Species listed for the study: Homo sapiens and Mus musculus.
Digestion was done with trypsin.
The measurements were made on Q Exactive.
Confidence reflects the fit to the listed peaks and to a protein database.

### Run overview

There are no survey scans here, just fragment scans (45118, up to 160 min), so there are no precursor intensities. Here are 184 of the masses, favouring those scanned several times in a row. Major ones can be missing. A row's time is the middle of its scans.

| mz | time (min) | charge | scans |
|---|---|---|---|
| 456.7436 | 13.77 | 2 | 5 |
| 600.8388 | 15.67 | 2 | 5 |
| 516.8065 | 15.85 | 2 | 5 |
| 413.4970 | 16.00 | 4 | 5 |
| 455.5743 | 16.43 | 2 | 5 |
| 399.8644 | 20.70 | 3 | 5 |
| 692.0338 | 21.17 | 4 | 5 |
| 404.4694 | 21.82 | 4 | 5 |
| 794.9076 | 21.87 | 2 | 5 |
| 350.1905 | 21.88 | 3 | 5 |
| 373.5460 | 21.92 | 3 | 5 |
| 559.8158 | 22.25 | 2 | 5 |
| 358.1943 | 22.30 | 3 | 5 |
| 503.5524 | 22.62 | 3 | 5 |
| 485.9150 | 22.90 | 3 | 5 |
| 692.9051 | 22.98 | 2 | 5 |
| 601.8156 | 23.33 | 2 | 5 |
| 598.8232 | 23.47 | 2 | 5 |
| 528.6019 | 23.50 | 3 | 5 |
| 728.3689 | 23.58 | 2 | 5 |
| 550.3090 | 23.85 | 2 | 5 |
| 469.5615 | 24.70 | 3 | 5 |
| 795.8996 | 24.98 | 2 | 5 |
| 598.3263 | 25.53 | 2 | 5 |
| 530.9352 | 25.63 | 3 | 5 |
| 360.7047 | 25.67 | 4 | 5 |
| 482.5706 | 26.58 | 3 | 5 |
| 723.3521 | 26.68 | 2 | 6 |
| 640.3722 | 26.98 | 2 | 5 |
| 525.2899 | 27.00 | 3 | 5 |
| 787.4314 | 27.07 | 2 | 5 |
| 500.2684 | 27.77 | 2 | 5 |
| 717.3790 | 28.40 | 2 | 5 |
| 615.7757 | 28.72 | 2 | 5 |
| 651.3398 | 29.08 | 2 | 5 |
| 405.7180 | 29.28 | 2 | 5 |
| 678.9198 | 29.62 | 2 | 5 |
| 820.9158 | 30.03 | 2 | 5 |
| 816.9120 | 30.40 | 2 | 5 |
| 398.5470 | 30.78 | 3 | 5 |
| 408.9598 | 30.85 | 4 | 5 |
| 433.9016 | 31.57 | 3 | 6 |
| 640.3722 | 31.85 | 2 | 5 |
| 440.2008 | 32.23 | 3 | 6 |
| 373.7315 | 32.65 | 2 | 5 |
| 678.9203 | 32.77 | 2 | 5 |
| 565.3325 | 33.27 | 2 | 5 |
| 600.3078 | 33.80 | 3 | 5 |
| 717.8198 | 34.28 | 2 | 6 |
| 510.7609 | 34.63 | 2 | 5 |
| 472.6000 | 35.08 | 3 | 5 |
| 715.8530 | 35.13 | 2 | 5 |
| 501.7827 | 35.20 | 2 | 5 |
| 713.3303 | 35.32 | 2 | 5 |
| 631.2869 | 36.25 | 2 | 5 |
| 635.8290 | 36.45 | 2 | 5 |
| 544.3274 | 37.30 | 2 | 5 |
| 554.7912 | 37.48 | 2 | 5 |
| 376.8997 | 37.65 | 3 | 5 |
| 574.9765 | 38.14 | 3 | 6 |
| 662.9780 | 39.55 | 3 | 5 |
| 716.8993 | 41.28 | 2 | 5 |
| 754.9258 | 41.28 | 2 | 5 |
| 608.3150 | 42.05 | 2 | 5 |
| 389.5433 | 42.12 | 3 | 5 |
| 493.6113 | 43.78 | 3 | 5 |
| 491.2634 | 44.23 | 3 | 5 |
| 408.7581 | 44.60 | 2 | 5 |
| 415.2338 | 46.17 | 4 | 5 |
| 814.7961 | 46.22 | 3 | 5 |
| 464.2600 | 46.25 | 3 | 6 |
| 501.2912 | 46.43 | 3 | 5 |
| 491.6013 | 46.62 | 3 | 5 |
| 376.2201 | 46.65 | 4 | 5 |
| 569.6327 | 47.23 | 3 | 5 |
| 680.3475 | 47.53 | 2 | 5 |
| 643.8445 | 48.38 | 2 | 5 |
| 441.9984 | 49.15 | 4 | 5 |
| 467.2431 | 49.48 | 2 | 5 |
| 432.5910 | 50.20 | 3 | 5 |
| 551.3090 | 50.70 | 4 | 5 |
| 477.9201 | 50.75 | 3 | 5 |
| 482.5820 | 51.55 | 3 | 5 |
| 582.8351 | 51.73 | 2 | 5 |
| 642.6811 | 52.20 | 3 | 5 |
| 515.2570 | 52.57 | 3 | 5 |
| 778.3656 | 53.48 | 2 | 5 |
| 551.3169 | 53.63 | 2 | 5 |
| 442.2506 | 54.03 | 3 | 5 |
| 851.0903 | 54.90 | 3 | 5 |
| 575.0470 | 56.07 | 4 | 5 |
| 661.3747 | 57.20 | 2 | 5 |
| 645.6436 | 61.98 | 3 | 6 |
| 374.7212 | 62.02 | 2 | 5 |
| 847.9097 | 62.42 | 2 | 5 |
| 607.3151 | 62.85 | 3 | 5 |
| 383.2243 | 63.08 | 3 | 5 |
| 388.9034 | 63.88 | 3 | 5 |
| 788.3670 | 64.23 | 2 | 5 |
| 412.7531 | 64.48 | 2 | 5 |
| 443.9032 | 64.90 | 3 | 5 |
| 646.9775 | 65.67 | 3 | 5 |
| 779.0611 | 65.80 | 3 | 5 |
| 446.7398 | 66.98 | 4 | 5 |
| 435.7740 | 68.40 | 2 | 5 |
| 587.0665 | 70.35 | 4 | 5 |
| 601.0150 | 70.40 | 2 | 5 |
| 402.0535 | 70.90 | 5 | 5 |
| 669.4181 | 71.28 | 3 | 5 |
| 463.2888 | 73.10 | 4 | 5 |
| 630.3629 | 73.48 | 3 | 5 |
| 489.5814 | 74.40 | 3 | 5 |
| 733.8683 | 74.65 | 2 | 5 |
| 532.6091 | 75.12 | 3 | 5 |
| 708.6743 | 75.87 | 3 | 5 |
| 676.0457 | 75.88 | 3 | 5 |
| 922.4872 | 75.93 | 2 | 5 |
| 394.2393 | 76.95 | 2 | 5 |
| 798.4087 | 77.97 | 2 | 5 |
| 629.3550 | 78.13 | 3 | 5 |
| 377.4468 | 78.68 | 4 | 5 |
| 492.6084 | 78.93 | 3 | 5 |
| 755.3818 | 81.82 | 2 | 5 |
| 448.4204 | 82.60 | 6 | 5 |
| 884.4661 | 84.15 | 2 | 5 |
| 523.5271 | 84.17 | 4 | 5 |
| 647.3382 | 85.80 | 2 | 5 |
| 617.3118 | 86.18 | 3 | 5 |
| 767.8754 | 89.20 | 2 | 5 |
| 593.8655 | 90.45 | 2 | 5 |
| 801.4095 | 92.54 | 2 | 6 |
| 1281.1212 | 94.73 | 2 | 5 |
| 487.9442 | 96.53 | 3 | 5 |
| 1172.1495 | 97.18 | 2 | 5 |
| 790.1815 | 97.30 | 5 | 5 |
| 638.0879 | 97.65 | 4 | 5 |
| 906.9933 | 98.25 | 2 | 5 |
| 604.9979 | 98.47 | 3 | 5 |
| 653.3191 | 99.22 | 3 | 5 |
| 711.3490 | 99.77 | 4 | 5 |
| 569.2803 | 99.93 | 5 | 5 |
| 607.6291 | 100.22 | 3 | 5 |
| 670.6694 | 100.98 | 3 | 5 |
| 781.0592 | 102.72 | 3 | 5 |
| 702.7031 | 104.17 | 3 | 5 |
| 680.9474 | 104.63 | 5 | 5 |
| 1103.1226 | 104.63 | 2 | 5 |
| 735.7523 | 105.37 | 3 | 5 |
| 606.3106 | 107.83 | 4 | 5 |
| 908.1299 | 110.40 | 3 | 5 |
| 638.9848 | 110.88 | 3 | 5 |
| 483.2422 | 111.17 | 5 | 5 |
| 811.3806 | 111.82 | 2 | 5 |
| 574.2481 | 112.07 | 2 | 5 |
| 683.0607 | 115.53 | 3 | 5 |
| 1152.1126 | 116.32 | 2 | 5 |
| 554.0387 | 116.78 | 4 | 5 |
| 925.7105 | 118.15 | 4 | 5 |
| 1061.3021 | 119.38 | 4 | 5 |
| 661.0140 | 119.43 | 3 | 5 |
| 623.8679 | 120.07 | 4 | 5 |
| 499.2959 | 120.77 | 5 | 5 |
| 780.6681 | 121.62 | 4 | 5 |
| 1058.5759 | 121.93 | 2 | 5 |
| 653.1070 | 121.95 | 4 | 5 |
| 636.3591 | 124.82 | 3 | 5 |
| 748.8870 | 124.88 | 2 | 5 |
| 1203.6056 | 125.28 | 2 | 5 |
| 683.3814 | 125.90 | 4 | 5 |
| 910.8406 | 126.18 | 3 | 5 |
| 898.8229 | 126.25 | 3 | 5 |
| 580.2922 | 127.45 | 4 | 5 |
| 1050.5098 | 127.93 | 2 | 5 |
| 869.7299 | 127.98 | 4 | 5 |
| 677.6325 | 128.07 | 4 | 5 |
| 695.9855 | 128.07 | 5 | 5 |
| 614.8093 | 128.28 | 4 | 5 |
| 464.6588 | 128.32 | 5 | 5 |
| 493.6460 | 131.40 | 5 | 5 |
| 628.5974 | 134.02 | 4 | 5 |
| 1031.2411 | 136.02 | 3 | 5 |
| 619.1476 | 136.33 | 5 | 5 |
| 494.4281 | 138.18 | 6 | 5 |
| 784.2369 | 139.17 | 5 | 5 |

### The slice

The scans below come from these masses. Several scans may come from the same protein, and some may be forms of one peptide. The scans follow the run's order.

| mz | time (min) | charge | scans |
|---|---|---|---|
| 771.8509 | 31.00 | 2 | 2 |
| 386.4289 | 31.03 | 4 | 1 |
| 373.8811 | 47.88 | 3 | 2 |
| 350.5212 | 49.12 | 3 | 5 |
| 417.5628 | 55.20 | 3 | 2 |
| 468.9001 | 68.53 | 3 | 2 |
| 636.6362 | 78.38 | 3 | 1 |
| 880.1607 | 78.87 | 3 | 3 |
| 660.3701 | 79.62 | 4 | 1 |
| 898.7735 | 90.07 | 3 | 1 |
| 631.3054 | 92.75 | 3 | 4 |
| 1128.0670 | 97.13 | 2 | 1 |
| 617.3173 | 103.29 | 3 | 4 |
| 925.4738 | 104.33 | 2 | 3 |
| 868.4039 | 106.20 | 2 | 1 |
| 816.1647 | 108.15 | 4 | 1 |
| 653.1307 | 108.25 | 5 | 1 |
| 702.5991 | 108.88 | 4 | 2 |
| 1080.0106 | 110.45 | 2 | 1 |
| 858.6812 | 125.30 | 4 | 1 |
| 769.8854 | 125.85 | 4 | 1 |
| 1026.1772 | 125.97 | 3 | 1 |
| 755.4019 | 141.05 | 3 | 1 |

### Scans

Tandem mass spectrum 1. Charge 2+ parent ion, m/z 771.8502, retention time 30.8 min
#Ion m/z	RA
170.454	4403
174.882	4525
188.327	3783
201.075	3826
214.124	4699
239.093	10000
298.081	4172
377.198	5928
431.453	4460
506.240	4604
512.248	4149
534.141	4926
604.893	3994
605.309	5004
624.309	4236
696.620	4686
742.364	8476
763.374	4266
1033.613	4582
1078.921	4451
Fragment ions:
ion	m/z
y(3) +MAR	377.198
y(4) +E	506.240
y(5) +V	605.309
y(6) +H	742.364
First choice: STSATDTHHVEMAR
Confidence: high
Source protein: Branched-chain alpha-ketoacid dehydrogenase kinase (BCKDK, O14874)

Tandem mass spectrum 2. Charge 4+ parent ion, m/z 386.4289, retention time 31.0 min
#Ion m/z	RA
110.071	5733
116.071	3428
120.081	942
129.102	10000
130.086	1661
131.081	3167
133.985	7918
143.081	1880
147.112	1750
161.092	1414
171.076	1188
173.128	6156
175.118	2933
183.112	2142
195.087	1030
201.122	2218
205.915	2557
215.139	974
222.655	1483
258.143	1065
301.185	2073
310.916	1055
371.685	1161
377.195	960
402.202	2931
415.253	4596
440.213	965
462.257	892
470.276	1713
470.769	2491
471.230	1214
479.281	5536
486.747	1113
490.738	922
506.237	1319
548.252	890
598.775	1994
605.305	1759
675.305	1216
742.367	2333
Same neutral mass as scan 1, at another charge and at about the same time. Recurring here: that scan's y(3), y(4), y(5) and y(6).
Fragment ions:
ion	m/z
y(1) +R	175.118
y(3) +MA	377.195
y(4) +E	506.237
y(5) +V	605.305
y(6) +H	742.367
y(6) 2+	371.685
y(7) 2+ +H	440.213
y(8) 2+ +T	490.738
y(9) 2+ +D	548.252
y(10) 2+ +T	598.775
b(2)-H2O	171.076
a(2)	161.092
imm(H)	110.071
First choice: STSATDTHHVEMAR
Confidence: very high
Source protein: Branched-chain alpha-ketoacid dehydrogenase kinase (BCKDK, O14874)

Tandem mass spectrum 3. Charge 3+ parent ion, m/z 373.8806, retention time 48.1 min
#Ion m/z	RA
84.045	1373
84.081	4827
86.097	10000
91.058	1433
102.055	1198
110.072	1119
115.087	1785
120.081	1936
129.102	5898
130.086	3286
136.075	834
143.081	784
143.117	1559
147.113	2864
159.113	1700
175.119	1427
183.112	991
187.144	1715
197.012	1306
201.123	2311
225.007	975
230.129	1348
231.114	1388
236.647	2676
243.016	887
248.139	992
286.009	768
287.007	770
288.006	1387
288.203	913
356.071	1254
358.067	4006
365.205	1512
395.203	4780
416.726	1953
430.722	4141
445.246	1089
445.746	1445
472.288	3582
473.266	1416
Fragment ions:
ion	m/z
y(1) +K	147.113
b(6) 2+	395.203
b(7) 2+ +A	430.722
y(1)-H2O	129.102
y(1)-NH3	130.086
y(8)-H2O 2+	473.266
b(4)-H2O 2+	248.139
imm(E-H2O)	84.045
imm(K-NH3)	84.081
imm(L/I)	86.097
imm(E)	102.055
imm(F)	120.081
First choice: RREAFEAIK
Confidence: high
Source protein: Large ribosomal subunit protein mL63 (MRPL57, Q9BQC6)

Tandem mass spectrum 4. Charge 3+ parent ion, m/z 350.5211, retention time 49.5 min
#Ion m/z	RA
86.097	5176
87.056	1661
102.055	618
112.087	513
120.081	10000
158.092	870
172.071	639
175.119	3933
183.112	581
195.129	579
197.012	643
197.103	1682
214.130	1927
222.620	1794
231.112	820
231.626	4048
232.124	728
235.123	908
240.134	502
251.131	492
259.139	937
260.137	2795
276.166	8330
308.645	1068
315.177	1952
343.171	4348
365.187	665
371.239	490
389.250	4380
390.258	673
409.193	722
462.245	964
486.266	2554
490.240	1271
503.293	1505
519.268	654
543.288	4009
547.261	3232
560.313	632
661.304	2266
Fragment ions:
ion	m/z
y(1) +R	175.119
y(2) +T	276.166
y(3) +L	389.250
y(3) 2+	195.129
y(4) +N	503.293
y(5) +G	560.313
b(2) +GR	214.130
b(3) +E	343.171
b(4) +F	490.240
b(5) +G	547.261
b(6) +N	661.304
y(1)-NH3	158.092
y(2)-NH3	259.139
y(3)-H2O	371.239
y(4)-NH3	486.266
y(5)-NH3	543.288
b(2)-NH3	197.103
a(3)	315.177
a(4)	462.245
a(5)	519.268
int(GN)	172.071
imm(L/I)	86.097
imm(N)	87.056
imm(E)	102.055
imm(R-NH3)	112.087
imm(F)	120.081
First choice: GREFGNLTR
Confidence: very high
Source protein: Cytochrome b-c1 complex subunit 8 (UQCRQ, O14949)

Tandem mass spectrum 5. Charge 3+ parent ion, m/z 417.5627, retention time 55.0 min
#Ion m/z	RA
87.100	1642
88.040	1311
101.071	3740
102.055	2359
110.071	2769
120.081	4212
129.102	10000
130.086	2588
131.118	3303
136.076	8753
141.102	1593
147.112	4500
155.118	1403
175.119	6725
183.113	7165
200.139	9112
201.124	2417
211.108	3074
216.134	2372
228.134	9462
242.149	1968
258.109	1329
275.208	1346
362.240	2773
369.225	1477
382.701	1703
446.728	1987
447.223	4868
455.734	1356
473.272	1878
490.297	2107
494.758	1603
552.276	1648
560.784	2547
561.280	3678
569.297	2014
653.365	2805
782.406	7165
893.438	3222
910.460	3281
Fragment ions:
ion	m/z
y(8)	782.406
y(9) +Q	910.460
b(3) +AVG	228.134
y(9)-NH3	893.438
a(3)	200.139
imm(D)	88.040
imm(Q)	101.071
First choice: AVGLQPAGDVNLP
Confidence: high
Source protein: Outer kinetochore KNL1 complex subunit ZWINT (ZWINT, O95229)

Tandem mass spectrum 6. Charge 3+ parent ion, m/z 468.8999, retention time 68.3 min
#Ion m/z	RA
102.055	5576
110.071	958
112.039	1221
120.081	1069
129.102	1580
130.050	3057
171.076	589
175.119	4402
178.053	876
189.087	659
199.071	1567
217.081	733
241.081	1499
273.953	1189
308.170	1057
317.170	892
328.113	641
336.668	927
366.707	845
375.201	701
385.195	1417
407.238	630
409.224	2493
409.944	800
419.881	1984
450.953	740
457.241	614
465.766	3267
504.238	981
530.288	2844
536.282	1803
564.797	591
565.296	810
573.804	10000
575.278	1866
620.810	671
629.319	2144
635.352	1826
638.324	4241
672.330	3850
Fragment ions:
ion	m/z
y(1) +R	175.119
y(6) 2+	409.224
y(7) 2+ +L	465.766
y(8) 2+ +E	530.288
y(9) 2+ +S	573.804
y(10) 2+ +E	638.324
b(1) +(+42.01)-S	130.050
y(9)-H2O 2+	564.797
y(9)-NH3 2+	565.296
y(10)-H2O 2+	629.319
b(2)-H2O	241.081
b(3)-H2O	328.113
a(1)	102.055
int(ES-CO)	189.087
int(ES-H2O)	199.071
int(ES)	217.081
First choice: (+42.01)-SESELGRKWDR
Confidence: very high
Source protein: MICOS complex subunit MIC10 (MICOS10, Q5TGZ0)
Probable co-eluting peptide: GIHVEVPPAEAER (3+), giving b(3) 308.170, y(3) 375.201, b(4) 407.238, y(4) 504.238, b(5) 536.282, y(5) 575.278, b(6) 635.352, y(6) 672.330

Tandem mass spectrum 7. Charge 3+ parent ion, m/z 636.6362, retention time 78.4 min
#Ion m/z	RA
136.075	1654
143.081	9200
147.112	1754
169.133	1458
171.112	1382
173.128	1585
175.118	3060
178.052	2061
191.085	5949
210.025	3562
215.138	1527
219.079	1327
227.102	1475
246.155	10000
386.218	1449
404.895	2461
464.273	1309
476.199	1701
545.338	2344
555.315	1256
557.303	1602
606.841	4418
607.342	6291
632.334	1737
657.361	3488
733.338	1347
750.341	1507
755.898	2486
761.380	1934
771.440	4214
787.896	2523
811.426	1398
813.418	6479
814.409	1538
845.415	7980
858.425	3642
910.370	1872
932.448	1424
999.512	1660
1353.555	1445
Fragment ions:
ion	m/z
y(1) +R	175.118
y(2) +A	246.155
y(6)	632.334
y(7) +E	761.380
y(8) +P	858.425
y(10) 2+ +RV	557.303
y(11) 2+ +V	606.841
y(12) 2+ +T	657.361
y(14) 2+ +NM(+15.99)	787.896
y(15) 2+ +D	845.415
b(2) +SM	219.079
b(8) 2+	476.199
y(14)-CH4SO 2+	755.898
y(15)-CH4SO 2+	813.418
a(2)	191.085
int(VA)	171.112
int(PE)	227.102
y(11) 2+ iso1	607.342
First choice: SMDNM(+15.99)TVRVPETVADAR
Confidence: very high
Source protein: Adrenodoxin, mitochondrial (FDX1, P10109)
Probable co-eluting peptide: KPSEIQQVNNPELGLSR (3+), giving y(5) 545.338, b(5) 555.315, b(7) 811.426, y(9) 999.512

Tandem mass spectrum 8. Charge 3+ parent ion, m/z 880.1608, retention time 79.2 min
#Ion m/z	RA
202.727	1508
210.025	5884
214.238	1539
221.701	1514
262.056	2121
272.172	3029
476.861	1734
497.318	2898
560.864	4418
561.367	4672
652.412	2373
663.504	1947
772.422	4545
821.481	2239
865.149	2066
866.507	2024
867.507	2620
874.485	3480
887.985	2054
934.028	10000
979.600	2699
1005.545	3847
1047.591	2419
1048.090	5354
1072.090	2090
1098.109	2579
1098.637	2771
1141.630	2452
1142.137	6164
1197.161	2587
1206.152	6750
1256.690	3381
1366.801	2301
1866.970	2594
Fragment ions:
ion	m/z
y(2) +PR	272.172
y(4) +PK	497.318
y(7) +QLQ	866.507
y(8) +L	979.600
y(15) 2+	934.028
y(18) 2+ +GAV	1047.591
y(19) 2+ +T	1098.109
y(20) 2+ +S	1141.630
y(21) 2+ +E	1206.152
b(8)	772.422
y(21)-H2O 2+	1197.161
precursor-NH3 3+	874.485
y(18) 2+ iso1	1048.090
y(20) 2+ iso1	1142.137
First choice: KVESTGAVPEFKEEKLQLQPKPR
Confidence: high
Source protein: Hydroxysteroid dehydrogenase-like protein 2 (HSDL2, Q6YN16)

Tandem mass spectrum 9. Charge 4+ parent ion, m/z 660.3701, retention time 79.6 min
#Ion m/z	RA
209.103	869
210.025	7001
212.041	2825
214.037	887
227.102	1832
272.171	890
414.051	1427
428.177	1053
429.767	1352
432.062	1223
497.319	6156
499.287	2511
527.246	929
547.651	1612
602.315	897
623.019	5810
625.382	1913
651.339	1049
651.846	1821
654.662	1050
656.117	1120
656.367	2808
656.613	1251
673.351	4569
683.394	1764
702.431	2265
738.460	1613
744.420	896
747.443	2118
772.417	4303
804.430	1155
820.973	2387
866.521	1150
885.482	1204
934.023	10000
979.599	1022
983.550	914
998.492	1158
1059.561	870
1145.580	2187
The same neutral mass as scan 8, at another charge and at about the same time. Shared peaks include that scan's b(8), y(2), y(4), y(7), y(8) and y(15) 2+.
Fragment ions:
ion	m/z
y(2) +PR	272.171
y(4) +PK	497.319
y(5) +Q	625.382
y(6) +L	738.460
y(7) +Q	866.521
y(8) +L	979.599
y(11) 2+ +EEK	683.394
y(12) 2+ +K	747.443
y(13) 2+ +F	820.973
y(13) 3+	547.651
y(15) 2+ +PE	934.023
y(15) 3+	623.019
y(16) 2+ +V	983.550
y(21) 3+	804.430
b(6)	602.315
b(7) +A	673.351
b(8) +V	772.417
b(11) +PEF	1145.580
a(8)	744.420
precursor-NH3 4+	656.117
int(PE)	227.102
int(EKLQ)	499.287
precursor-NH3 4+ iso1	656.367
precursor-NH3 4+ iso2	656.613
First choice: KVESTGAVPEFKEEKLQLQPKPR
Confidence: very high
Source protein: Hydroxysteroid dehydrogenase-like protein 2 (HSDL2, Q6YN16)

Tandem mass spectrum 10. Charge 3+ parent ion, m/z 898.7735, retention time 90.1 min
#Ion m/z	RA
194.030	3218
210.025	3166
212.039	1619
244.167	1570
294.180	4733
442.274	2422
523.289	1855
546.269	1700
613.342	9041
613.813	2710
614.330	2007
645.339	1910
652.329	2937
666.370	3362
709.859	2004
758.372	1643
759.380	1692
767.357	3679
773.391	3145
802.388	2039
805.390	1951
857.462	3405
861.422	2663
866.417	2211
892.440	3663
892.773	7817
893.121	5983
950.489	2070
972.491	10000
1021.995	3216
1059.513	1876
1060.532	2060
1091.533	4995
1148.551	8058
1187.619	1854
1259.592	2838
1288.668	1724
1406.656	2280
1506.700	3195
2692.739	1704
Fragment ions:
ion	m/z
y(2) +FK	294.180
y(4) +TQ	523.289
y(5) +E	652.329
y(6) +D	767.357
y(7) +V	866.417
y(9) +PQ	1091.533
y(9) 2+	546.269
y(10) +G	1148.551
y(13) +TEQ	1506.700
y(15) 2+ +SK	861.422
b(4)	442.274
b(6) +GN	613.342
b(8) +PF	857.462
b(9) +D	972.491
b(10) +S	1059.513
b(11) +K	1187.619
b(12) +T	1288.668
b(14) 2+ +EQ	773.391
y(11)-NH3	1259.592
precursor-H2O 3+	892.440
precursor-NH3 3+	892.773
First choice: SRVVGNPFDSKTEQGPQVDETQFK as its M+1 isotope
Confidence: moderate
Also possible: SRVVGNPFDSKTEQ(+0.98)GPQVDETQFK (very low)
The 1 Da shift has two readings: isotope or deamidation.
Source protein: Aldehyde dehydrogenase, mitochondrial (ALDH2, P05091)

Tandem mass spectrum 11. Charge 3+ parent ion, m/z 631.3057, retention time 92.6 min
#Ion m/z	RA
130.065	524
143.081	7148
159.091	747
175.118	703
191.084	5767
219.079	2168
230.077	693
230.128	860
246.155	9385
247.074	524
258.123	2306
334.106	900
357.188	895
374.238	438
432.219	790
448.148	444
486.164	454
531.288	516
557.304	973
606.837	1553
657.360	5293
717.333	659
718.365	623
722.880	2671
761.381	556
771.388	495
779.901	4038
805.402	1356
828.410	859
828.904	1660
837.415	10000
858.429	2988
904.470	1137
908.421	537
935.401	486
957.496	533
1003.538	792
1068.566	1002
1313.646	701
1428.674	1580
Relative to scan 7, the neutral mass is about 15.99 Da lighter. Shared peaks include scan 7's b(2), y(1), y(2), y(7), y(8), y(10) 2+, y(11) 2+ and y(12) 2+. Moved by the same mass, divided by the ion's charge: scan 7's y(14) 2+ to 779.901, y(15) 2+ to 837.415.
Fragment ions:
ion	m/z
y(1) +R	175.118
y(2) +A	246.155
y(4) +AD	432.219
y(5) +V	531.288
y(7) +ET	761.381
y(8) +P	858.429
y(9) +V	957.496
y(10) 2+ +R	557.304
y(11) 2+ +V	606.837
y(12) 2+ +T	657.360
y(13) 2+ +M	722.880
y(14) 2+ +N	779.901
y(15) 2+ +D	837.415
b(2) +SM	219.079
b(3) +D	334.106
b(4) +N	448.148
b(8)	935.401
y(14)-NH3 2+	771.388
y(15)-H2O 2+	828.410
y(15)-NH3 2+	828.904
a(2)	191.084
int(DN)	230.077
int(MD)	247.074
First choice: SMDNMTVRVPETVADAR
Confidence: very high
Source protein: Adrenodoxin, mitochondrial (FDX1, P10109)

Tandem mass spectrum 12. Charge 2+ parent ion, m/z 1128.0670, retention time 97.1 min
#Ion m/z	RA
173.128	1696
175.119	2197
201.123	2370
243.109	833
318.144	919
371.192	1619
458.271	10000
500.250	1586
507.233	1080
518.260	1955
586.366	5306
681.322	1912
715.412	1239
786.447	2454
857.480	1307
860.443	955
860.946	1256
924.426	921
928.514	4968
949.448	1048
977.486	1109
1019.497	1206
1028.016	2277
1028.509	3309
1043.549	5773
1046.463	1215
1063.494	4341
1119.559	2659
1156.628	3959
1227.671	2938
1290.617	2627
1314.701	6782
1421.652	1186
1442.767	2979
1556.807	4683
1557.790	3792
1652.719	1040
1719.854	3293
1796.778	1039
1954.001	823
Fragment ions:
ion	m/z
y(1) +R	175.119
y(4) +PSV	458.271
y(5) +K	586.366
y(6) +E	715.412
y(7) +A	786.447
y(8) +A	857.480
y(9) +A	928.514
y(10) +D	1043.549
y(11) +I	1156.628
y(12) +A	1227.671
y(13) +S	1314.701
y(14) +Q	1442.767
y(15) +N	1556.807
y(16) +Y	1719.854
y(16) 2+	860.443
y(18) +SF	1954.001
y(18) 2+	977.486
y(19) 2+ +T	1028.016
b(2) +TV	201.123
y(19)-NH3 2+	1019.497
b(4)-H2O	371.192
b(5)-H2O	518.260
b(6)-H2O	681.322
b(8)-NH3	924.426
b(16)-NH3	1652.719
a(2)	173.128
precursor-NH3 2+	1119.559
int(NQ)	243.109
y(16) 2+ iso1	860.946
y(19) 2+ iso1	1028.509
First choice: TVTSFYNQSAIDAAAEKPSVR
Confidence: very high
Source protein: Branched-chain alpha-ketoacid dehydrogenase kinase (BCKDK, O14874)

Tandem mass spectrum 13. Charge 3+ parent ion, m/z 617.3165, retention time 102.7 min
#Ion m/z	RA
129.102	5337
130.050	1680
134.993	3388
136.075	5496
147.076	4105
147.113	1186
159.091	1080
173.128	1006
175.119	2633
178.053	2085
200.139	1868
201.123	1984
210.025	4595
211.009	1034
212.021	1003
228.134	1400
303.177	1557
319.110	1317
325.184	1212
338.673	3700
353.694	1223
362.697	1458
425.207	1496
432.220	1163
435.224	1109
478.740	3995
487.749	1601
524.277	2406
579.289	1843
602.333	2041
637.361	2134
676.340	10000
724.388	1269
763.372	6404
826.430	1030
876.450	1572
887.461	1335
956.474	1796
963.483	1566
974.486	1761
Fragment ions:
ion	m/z
y(1) +R	175.119
y(2) +Q	303.177
y(3) +E	432.220
y(4) +F	579.289
y(5) +P	676.340
y(5) 2+	338.673
y(6) +S	763.372
y(7) +L	876.450
y(8) +S	963.483
b(3) +MRH	425.207
b(4) +V	524.277
b(5) +I	637.361
b(6) +S	724.388
b(6) 2+	362.697
b(7) +Y	887.461
b(8) +S	974.486
b(8) 2+	487.749
b(6)-H2O 2+	353.694
b(7)-H2O 2+	435.224
b(8)-H2O	956.474
b(8)-H2O 2+	478.740
int(IS-CO)	173.128
int(IS)	201.123
imm(Y)	136.075
First choice: MRHVISYSLSPFEQR
Confidence: very high
Source protein: Cytochrome b-c1 complex subunit 8 (UQCRQ, O14949)

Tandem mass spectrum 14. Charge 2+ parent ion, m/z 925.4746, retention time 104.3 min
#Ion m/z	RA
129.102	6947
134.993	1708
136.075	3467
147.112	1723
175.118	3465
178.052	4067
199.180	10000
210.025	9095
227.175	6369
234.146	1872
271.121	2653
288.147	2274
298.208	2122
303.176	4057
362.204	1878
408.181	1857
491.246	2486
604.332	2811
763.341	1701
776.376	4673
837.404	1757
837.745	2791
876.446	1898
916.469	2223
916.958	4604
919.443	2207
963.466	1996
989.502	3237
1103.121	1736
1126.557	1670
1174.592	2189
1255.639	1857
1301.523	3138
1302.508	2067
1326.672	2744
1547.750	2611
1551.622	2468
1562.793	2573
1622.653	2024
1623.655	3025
The same neutral mass as scan 13, at another charge, but 2 min later. Shared peaks include that scan's y(1), y(2), y(7) and y(8).
Fragment ions:
ion	m/z
y(1) +R	175.118
y(2) +Q	303.176
y(7)	876.446
y(8) +S	963.466
y(9) +Y	1126.557
y(11) +IS	1326.672
y(13) +HV	1562.793
b(2) +MR	288.147
b(10)	1174.592
b(13) +PFE	1547.750
b(2)-NH3	271.121
b(3)-NH3	408.181
precursor-H2O 2+	916.469
precursor-NH3 2+	916.958
imm(Y)	136.075
First choice: MRHVISYSLSPFEQR
Confidence: very high
Source protein: Cytochrome b-c1 complex subunit 8 (UQCRQ, O14949)

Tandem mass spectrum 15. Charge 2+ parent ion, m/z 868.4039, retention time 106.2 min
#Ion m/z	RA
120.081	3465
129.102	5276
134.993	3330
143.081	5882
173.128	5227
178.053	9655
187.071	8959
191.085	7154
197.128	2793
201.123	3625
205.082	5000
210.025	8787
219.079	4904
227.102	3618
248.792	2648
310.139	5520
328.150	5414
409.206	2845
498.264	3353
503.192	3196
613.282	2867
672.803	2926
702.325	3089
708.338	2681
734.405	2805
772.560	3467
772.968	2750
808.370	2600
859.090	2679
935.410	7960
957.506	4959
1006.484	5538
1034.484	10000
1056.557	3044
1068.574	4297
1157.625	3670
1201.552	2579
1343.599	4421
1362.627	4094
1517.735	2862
Relative to scan 11, the neutral mass is about 156.10 Da lighter. The peaks in common include scan 11's b(2) and b(8). Moved by the same mass: scan 11's y(8) to 702.325 (y(7) here).
Fragment ions:
ion	m/z
y(2) +DA	205.082
y(7)	702.325
y(9) +RV	957.506
y(10) +V	1056.557
y(11) +T	1157.625
y(14) +DNM	1517.735
b(2) +SM	219.079
b(8)	935.410
b(9) +V	1034.484
y(2)-H2O	187.071
b(12)-H2O	1343.599
b(12)-NH3 2+	672.803
a(2)	191.085
a(9)	1006.484
int(PET-H2O)	310.139
int(PET)	328.150
int(PETVAD)	613.282
First choice: SMDNMTVRVPETVADA
Confidence: high
Source protein: Adrenodoxin, mitochondrial (FDX1, P10109)

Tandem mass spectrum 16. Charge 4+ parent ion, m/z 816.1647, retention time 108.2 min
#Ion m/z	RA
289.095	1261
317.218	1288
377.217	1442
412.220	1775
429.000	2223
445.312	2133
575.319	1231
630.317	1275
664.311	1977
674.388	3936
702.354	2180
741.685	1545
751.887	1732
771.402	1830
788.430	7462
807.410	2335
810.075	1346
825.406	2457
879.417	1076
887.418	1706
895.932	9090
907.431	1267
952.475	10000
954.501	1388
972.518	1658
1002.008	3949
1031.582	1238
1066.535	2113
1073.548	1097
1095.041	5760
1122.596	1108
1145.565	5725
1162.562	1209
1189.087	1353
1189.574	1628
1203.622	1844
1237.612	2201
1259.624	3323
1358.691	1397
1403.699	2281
Fragment ions:
ion	m/z
y(3) +AVK	317.218
y(4) +K	445.312
y(9)	1031.582
y(11) +GD	1203.622
y(13) +AE	1403.699
y(13) 2+	702.354
y(14) 2+ +V	751.887
y(16) 2+ +C(+57.02)Q	895.932
y(17) 2+ +I	952.475
y(18) 2+ +V	1002.008
y(19) 2+ +E	1066.535
y(20) 2+ +G	1095.041
y(21) 2+ +T	1145.565
y(22) 2+ +S	1189.087
y(23) 2+ +P	1237.612
y(23) 3+	825.406
b(3) +KTF	377.217
b(5) +PT	575.319
b(6) +V	674.388
b(7) +N	788.430
b(9) +PS	972.518
b(12) +TGE	1259.624
b(12) 2+	630.317
b(13) +V	1358.691
y(16)-NH3 2+	887.418
b(7)-NH3	771.402
b(9)-H2O	954.501
b(15)-H2O 2+	807.410
int(C(+57.02)Q)	289.095
int(PTVN)	412.220
First choice: KTFPTVNPSTGEVIC(+57.02)QVAEGDKEDVDKAVK
Confidence: very high
Source protein: Aldehyde dehydrogenase, mitochondrial (ALDH2, P05091)

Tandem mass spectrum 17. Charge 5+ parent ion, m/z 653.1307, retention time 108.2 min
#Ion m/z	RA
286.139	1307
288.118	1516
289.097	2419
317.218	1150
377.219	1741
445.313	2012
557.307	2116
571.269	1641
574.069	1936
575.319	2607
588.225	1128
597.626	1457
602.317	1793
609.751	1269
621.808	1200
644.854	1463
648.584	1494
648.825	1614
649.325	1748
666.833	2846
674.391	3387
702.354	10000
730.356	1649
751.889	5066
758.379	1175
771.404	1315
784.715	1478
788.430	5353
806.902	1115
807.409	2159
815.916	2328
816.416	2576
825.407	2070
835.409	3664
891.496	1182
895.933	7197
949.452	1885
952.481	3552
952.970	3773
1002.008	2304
Same neutral mass as scan 16, at another charge and at about the same time. Shared peaks include scan 16's y(3), y(4), y(13) 2+, y(14) 2+, y(16) 2+, y(17) 2+, y(18) 2+ and y(23) 3+.
Fragment ions:
ion	m/z
y(3) +AVK	317.218
y(4) +K	445.313
y(11) 2+	602.317
y(12) 2+ +E	666.833
y(13) 2+ +A	702.354
y(14) 2+ +V	751.889
y(15) 2+ +Q	815.916
y(16) 2+ +C(+57.02)	895.933
y(16) 3+	597.626
y(17) 2+ +I	952.481
y(18) 2+ +V	1002.008
y(20) 3+ +GE	730.356
y(23) 3+ +PST	825.407
b(3) +KTF	377.219
b(5) +PT	575.319
b(6) +V	674.391
b(7) +N	788.430
b(15) 2+	816.416
b(5)-H2O	557.307
b(7)-NH3	771.404
b(12)-NH3 2+	621.808
b(15)-H2O 2+	807.409
int(PST)	286.139
int(TGE)	288.118
int(C(+57.02)Q)	289.097
int(PSTGEV)	571.269
First choice: KTFPTVNPSTGEVIC(+57.02)QVAEGDKEDVDKAVK
Confidence: very high
Source protein: Aldehyde dehydrogenase, mitochondrial (ALDH2, P05091)

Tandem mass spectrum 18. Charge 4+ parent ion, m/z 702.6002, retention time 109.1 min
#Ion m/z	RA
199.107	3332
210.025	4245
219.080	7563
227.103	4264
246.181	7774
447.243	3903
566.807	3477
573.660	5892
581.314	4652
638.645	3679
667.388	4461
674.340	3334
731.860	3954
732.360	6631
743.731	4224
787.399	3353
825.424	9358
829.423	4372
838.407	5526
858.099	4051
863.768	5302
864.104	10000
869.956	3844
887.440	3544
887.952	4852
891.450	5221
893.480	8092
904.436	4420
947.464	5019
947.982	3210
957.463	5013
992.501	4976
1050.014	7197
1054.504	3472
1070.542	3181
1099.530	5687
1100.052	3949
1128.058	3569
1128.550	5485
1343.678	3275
Fragment ions:
ion	m/z
y(11) 2+	581.314
y(13) 2+ +AD	674.340
y(17) 2+	887.440
y(21) 3+	743.731
y(23) 3+ +NM	825.424
y(24) 3+ +D	863.768
b(2) +SM	219.080
y(24) 3+ iso1	864.104
First choice: SMDNMTVRVPETVADARQSIDVGKTS
Confidence: high
Source protein: Adrenodoxin, mitochondrial (FDX1, P10109)
Probable co-eluting peptide: GPLRKDPEPEDEVPDVKLDWEDVK (4+), giving y(2) 246.181, b(6) 667.388, b(8) 893.480, y(7) 904.436, y(11) 1343.678

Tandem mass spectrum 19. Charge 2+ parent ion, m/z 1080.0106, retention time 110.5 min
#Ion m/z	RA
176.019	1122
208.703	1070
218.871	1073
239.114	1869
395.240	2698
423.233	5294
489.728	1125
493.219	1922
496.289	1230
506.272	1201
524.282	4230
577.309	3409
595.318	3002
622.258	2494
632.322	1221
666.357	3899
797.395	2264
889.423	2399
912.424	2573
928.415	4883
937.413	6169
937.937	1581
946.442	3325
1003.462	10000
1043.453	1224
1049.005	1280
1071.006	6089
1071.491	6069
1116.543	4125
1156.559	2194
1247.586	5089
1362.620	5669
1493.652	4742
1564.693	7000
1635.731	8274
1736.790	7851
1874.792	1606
Fragment ions:
ion	m/z
y(4)	493.219
y(5) +E	622.258
y(8) +PGI	889.423
y(9) +G	946.442
y(10) +G	1003.462
y(11) +L	1116.543
y(12) +M	1247.586
y(13) +D	1362.620
y(14) +M	1493.652
y(15) +A	1564.693
y(16) +A	1635.731
y(17) +T	1736.790
y(18) 2+ +H	937.413
b(4)	423.233
b(5) +T	524.282
b(6) +A	595.318
b(7) +A	666.357
b(8) +M	797.395
b(9) +D	912.424
b(10) +M	1043.453
b(11) +L	1156.559
b(5)-H2O	506.272
b(6)-H2O	577.309
a(4)	395.240
a(5)	496.289
precursor-H2O 2+	1071.006
precursor-NH3 2+	1071.491
int(HT)	239.114
First choice: TAIHTAAMDMLGGPGIESQCR
Confidence: very high
Source protein: Hydroxysteroid dehydrogenase-like protein 2 (HSDL2, Q6YN16)

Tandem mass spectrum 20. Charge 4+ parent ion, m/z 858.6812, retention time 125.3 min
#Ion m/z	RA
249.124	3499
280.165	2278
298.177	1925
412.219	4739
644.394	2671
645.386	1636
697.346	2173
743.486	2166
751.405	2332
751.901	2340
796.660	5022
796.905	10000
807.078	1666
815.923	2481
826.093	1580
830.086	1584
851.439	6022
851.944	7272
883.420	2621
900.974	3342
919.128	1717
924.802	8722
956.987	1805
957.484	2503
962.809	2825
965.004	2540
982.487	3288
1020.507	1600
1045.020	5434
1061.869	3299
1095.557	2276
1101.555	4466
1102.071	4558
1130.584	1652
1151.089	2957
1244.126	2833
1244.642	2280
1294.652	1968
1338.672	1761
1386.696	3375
Fragment ions:
ion	m/z
y(7)	743.486
y(14) 2+	751.405
y(15) 2+ +E	815.923
y(16) 2+ +A	851.439
y(17) 2+ +V	900.974
y(18) 2+ +Q	965.004
y(19) 2+ +C(+57.02)	1045.020
y(20) 2+ +I	1101.555
y(21) 2+ +V	1151.089
y(23) 2+ +GE	1244.126
y(24) 2+ +T	1294.652
y(26) 2+ +PS	1386.696
y(26) 3+	924.802
y(27) 3+ +N	962.809
y(30) 3+ +PTV	1061.869
b(2) +TF	249.124
int(PTV-H2O)	280.165
int(PTV)	298.177
int(PTVN)	412.219
y(14) 2+ iso1	751.901
y(16) 2+ iso1	851.944
First choice: TFPTVNPSTGEVIC(+57.02)QVAEGDKEDVDKAVKAAR
Confidence: high
Source protein: Aldehyde dehydrogenase, mitochondrial (ALDH2, P05091)

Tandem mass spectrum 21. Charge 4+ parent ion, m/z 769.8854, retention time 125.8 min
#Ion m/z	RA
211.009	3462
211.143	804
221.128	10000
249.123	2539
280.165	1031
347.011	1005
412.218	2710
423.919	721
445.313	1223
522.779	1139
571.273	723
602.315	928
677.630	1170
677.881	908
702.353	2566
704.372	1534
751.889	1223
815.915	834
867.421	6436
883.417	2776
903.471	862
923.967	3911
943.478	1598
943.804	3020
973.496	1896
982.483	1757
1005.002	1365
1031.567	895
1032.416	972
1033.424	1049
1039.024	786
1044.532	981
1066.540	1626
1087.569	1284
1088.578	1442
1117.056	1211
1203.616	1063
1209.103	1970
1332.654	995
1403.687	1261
Against scan 17, this peptide measures about 185.10 Da lighter. Shared peaks include that scan's y(4), y(11) 2+, y(13) 2+, y(14) 2+ and y(15) 2+.
Fragment ions:
ion	m/z
y(4)	445.313
y(8)	903.471
y(9) +K	1031.567
y(11) +GD	1203.616
y(11) 2+	602.315
y(12) +E	1332.654
y(13) +A	1403.687
y(13) 2+	702.353
y(14) 2+ +V	751.889
y(15) 2+ +Q	815.915
y(16) 2+ +C	867.421
y(17) 2+ +I	923.967
y(18) 2+ +V	973.496
y(20) 2+ +GE	1066.540
y(21) 2+ +T	1117.056
y(23) 2+ +PS	1209.103
y(27) 3+	943.478
b(2) +TF	249.123
a(2)	221.128
int(PTVN)	412.218
int(PSTGEV)	571.273
y(27) 3+ iso1	943.804
First choice: TFPTVNPSTGEVICQVAEGDKEDVDKAVK
Confidence: very high
Source protein: Aldehyde dehydrogenase, mitochondrial (ALDH2, P05091)

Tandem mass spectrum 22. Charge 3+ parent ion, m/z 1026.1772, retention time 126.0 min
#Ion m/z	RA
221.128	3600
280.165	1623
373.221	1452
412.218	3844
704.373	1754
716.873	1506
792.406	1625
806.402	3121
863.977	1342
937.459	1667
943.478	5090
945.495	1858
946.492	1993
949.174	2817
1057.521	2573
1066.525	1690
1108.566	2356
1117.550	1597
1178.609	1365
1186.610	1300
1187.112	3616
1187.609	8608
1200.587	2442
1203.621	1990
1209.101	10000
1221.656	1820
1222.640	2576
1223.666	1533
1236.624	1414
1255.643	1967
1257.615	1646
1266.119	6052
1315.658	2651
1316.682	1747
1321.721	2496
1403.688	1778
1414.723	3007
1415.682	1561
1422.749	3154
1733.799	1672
The same neutral mass as scan 21, at another charge and at about the same time. The peaks in common include scan 21's y(11), y(13), y(20) 2+, y(23) 2+ and y(27) 3+.
Fragment ions:
ion	m/z
y(11)	1203.621
y(13) +AE	1403.688
y(20) 2+	1066.525
y(23) 2+ +PST	1209.101
y(24) 2+ +N	1266.119
y(25) 2+ +V	1315.658
y(27) 2+ +PT	1414.723
y(27) 3+	943.478
y(11)-NH3	1186.610
y(20)-H2O 2+	1057.521
y(23)-NH3 2+	1200.587
y(24)-NH3 2+	1257.615
a(2)	221.128
int(PTVN)	412.218
First choice: TFPTVNPSTGEVICQVAEGDKEDVDKAVK
Confidence: high
Source protein: Aldehyde dehydrogenase, mitochondrial (ALDH2, P05091)

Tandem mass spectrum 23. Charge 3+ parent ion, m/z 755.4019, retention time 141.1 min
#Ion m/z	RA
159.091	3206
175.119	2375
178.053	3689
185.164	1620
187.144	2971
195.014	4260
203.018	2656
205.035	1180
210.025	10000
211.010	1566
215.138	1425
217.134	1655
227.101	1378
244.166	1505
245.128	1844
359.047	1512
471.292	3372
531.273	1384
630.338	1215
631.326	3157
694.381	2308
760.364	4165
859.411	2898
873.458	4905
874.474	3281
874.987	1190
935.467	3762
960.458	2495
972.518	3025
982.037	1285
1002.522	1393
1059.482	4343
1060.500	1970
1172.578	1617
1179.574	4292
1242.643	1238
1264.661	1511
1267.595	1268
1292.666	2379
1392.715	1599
Fragment ions:
ion	m/z
y(4)	471.292
y(5) +C(+57.02)	631.326
y(6) +E	760.364
y(7) +L	873.458
y(8) +V	972.518
y(14) 2+	874.474
b(7)	935.467
b(9) +PF	1179.574
b(10) +L	1292.666
First choice: (+42.01)-METLYRVPFLVLEC(+57.02)PNLK
Confidence: high
Source protein: Oligosaccharyltransferase complex subunit OSTC (OSTC, Q9NRP0)

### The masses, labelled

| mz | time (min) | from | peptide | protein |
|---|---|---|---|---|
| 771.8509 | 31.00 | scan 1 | STSATDTHHVEMAR | BCKDK |
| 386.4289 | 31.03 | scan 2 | STSATDTHHVEMAR | BCKDK |
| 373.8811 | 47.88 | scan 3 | RREAFEAIK | MRPL57 |
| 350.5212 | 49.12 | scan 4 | GREFGNLTR | UQCRQ |
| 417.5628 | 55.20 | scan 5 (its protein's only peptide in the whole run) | AVGLQPAGDVNLP | ZWINT (rests on one peptide) |
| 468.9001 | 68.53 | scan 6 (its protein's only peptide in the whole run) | (+42.01)-SESELGRKWDR | MICOS10 (rests on one peptide) |
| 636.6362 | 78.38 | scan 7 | SMDNM(+15.99)TVRVPETVADAR | FDX1 |
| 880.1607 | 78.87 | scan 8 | KVESTGAVPEFKEEKLQLQPKPR | HSDL2 |
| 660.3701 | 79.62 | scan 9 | KVESTGAVPEFKEEKLQLQPKPR | HSDL2 |
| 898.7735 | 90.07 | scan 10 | SRVVGNPFDSKTEQGPQVDETQFK as its M+1 isotope (uncertain) | ALDH2 |
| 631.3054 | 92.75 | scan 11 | SMDNMTVRVPETVADAR | FDX1 |
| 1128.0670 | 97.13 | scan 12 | TVTSFYNQSAIDAAAEKPSVR | BCKDK |
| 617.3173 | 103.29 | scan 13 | MRHVISYSLSPFEQR | UQCRQ |
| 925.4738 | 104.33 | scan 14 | MRHVISYSLSPFEQR | UQCRQ |
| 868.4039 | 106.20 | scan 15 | SMDNMTVRVPETVADA | FDX1 |
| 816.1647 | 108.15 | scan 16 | KTFPTVNPSTGEVIC(+57.02)QVAEGDKEDVDKAVK | ALDH2 |
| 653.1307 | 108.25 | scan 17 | KTFPTVNPSTGEVIC(+57.02)QVAEGDKEDVDKAVK | ALDH2 |
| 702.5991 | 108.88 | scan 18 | SMDNMTVRVPETVADARQSIDVGKTS | FDX1 |
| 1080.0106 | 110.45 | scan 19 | TAIHTAAMDMLGGPGIESQCR | HSDL2 |
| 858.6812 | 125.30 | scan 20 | TFPTVNPSTGEVIC(+57.02)QVAEGDKEDVDKAVKAAR | ALDH2 |
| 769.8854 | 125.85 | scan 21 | TFPTVNPSTGEVICQVAEGDKEDVDKAVK | ALDH2 |
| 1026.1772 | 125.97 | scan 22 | TFPTVNPSTGEVICQVAEGDKEDVDKAVK | ALDH2 |
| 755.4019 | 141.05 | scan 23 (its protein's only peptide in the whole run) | (+42.01)-METLYRVPFLVLEC(+57.02)PNLK | OSTC (rests on one peptide) |

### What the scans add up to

- Scans 1, 2 and 12: 2 peptides of Branched-chain alpha-ketoacid dehydrogenase kinase (BCKDK, O14874). These scans cover residues 31-44 and 49-69 of its 412 residues.
- Scans 4, 13 and 14: 2 peptides of Cytochrome b-c1 complex subunit 8 (UQCRQ, O14949). These scans cover residues 2-25 of its 82 residues.
- Scans 7, 11, 15 and 18: 3 peptides of Adrenodoxin, mitochondrial (FDX1, P10109). These scans cover residues 159-184 of its 184 residues.
- Scans 8, 9 and 19: 2 peptides of Hydroxysteroid dehydrogenase-like protein 2 (HSDL2, Q6YN16). These scans cover residues 199-219 and 284-306 of its 418 residues.
- Scans 10, 16, 17, 20, 21 and 22: 4 peptides of Aldehyde dehydrogenase, mitochondrial (ALDH2, P05091). These scans cover residues 52-84 and 345-368 of its 517 residues.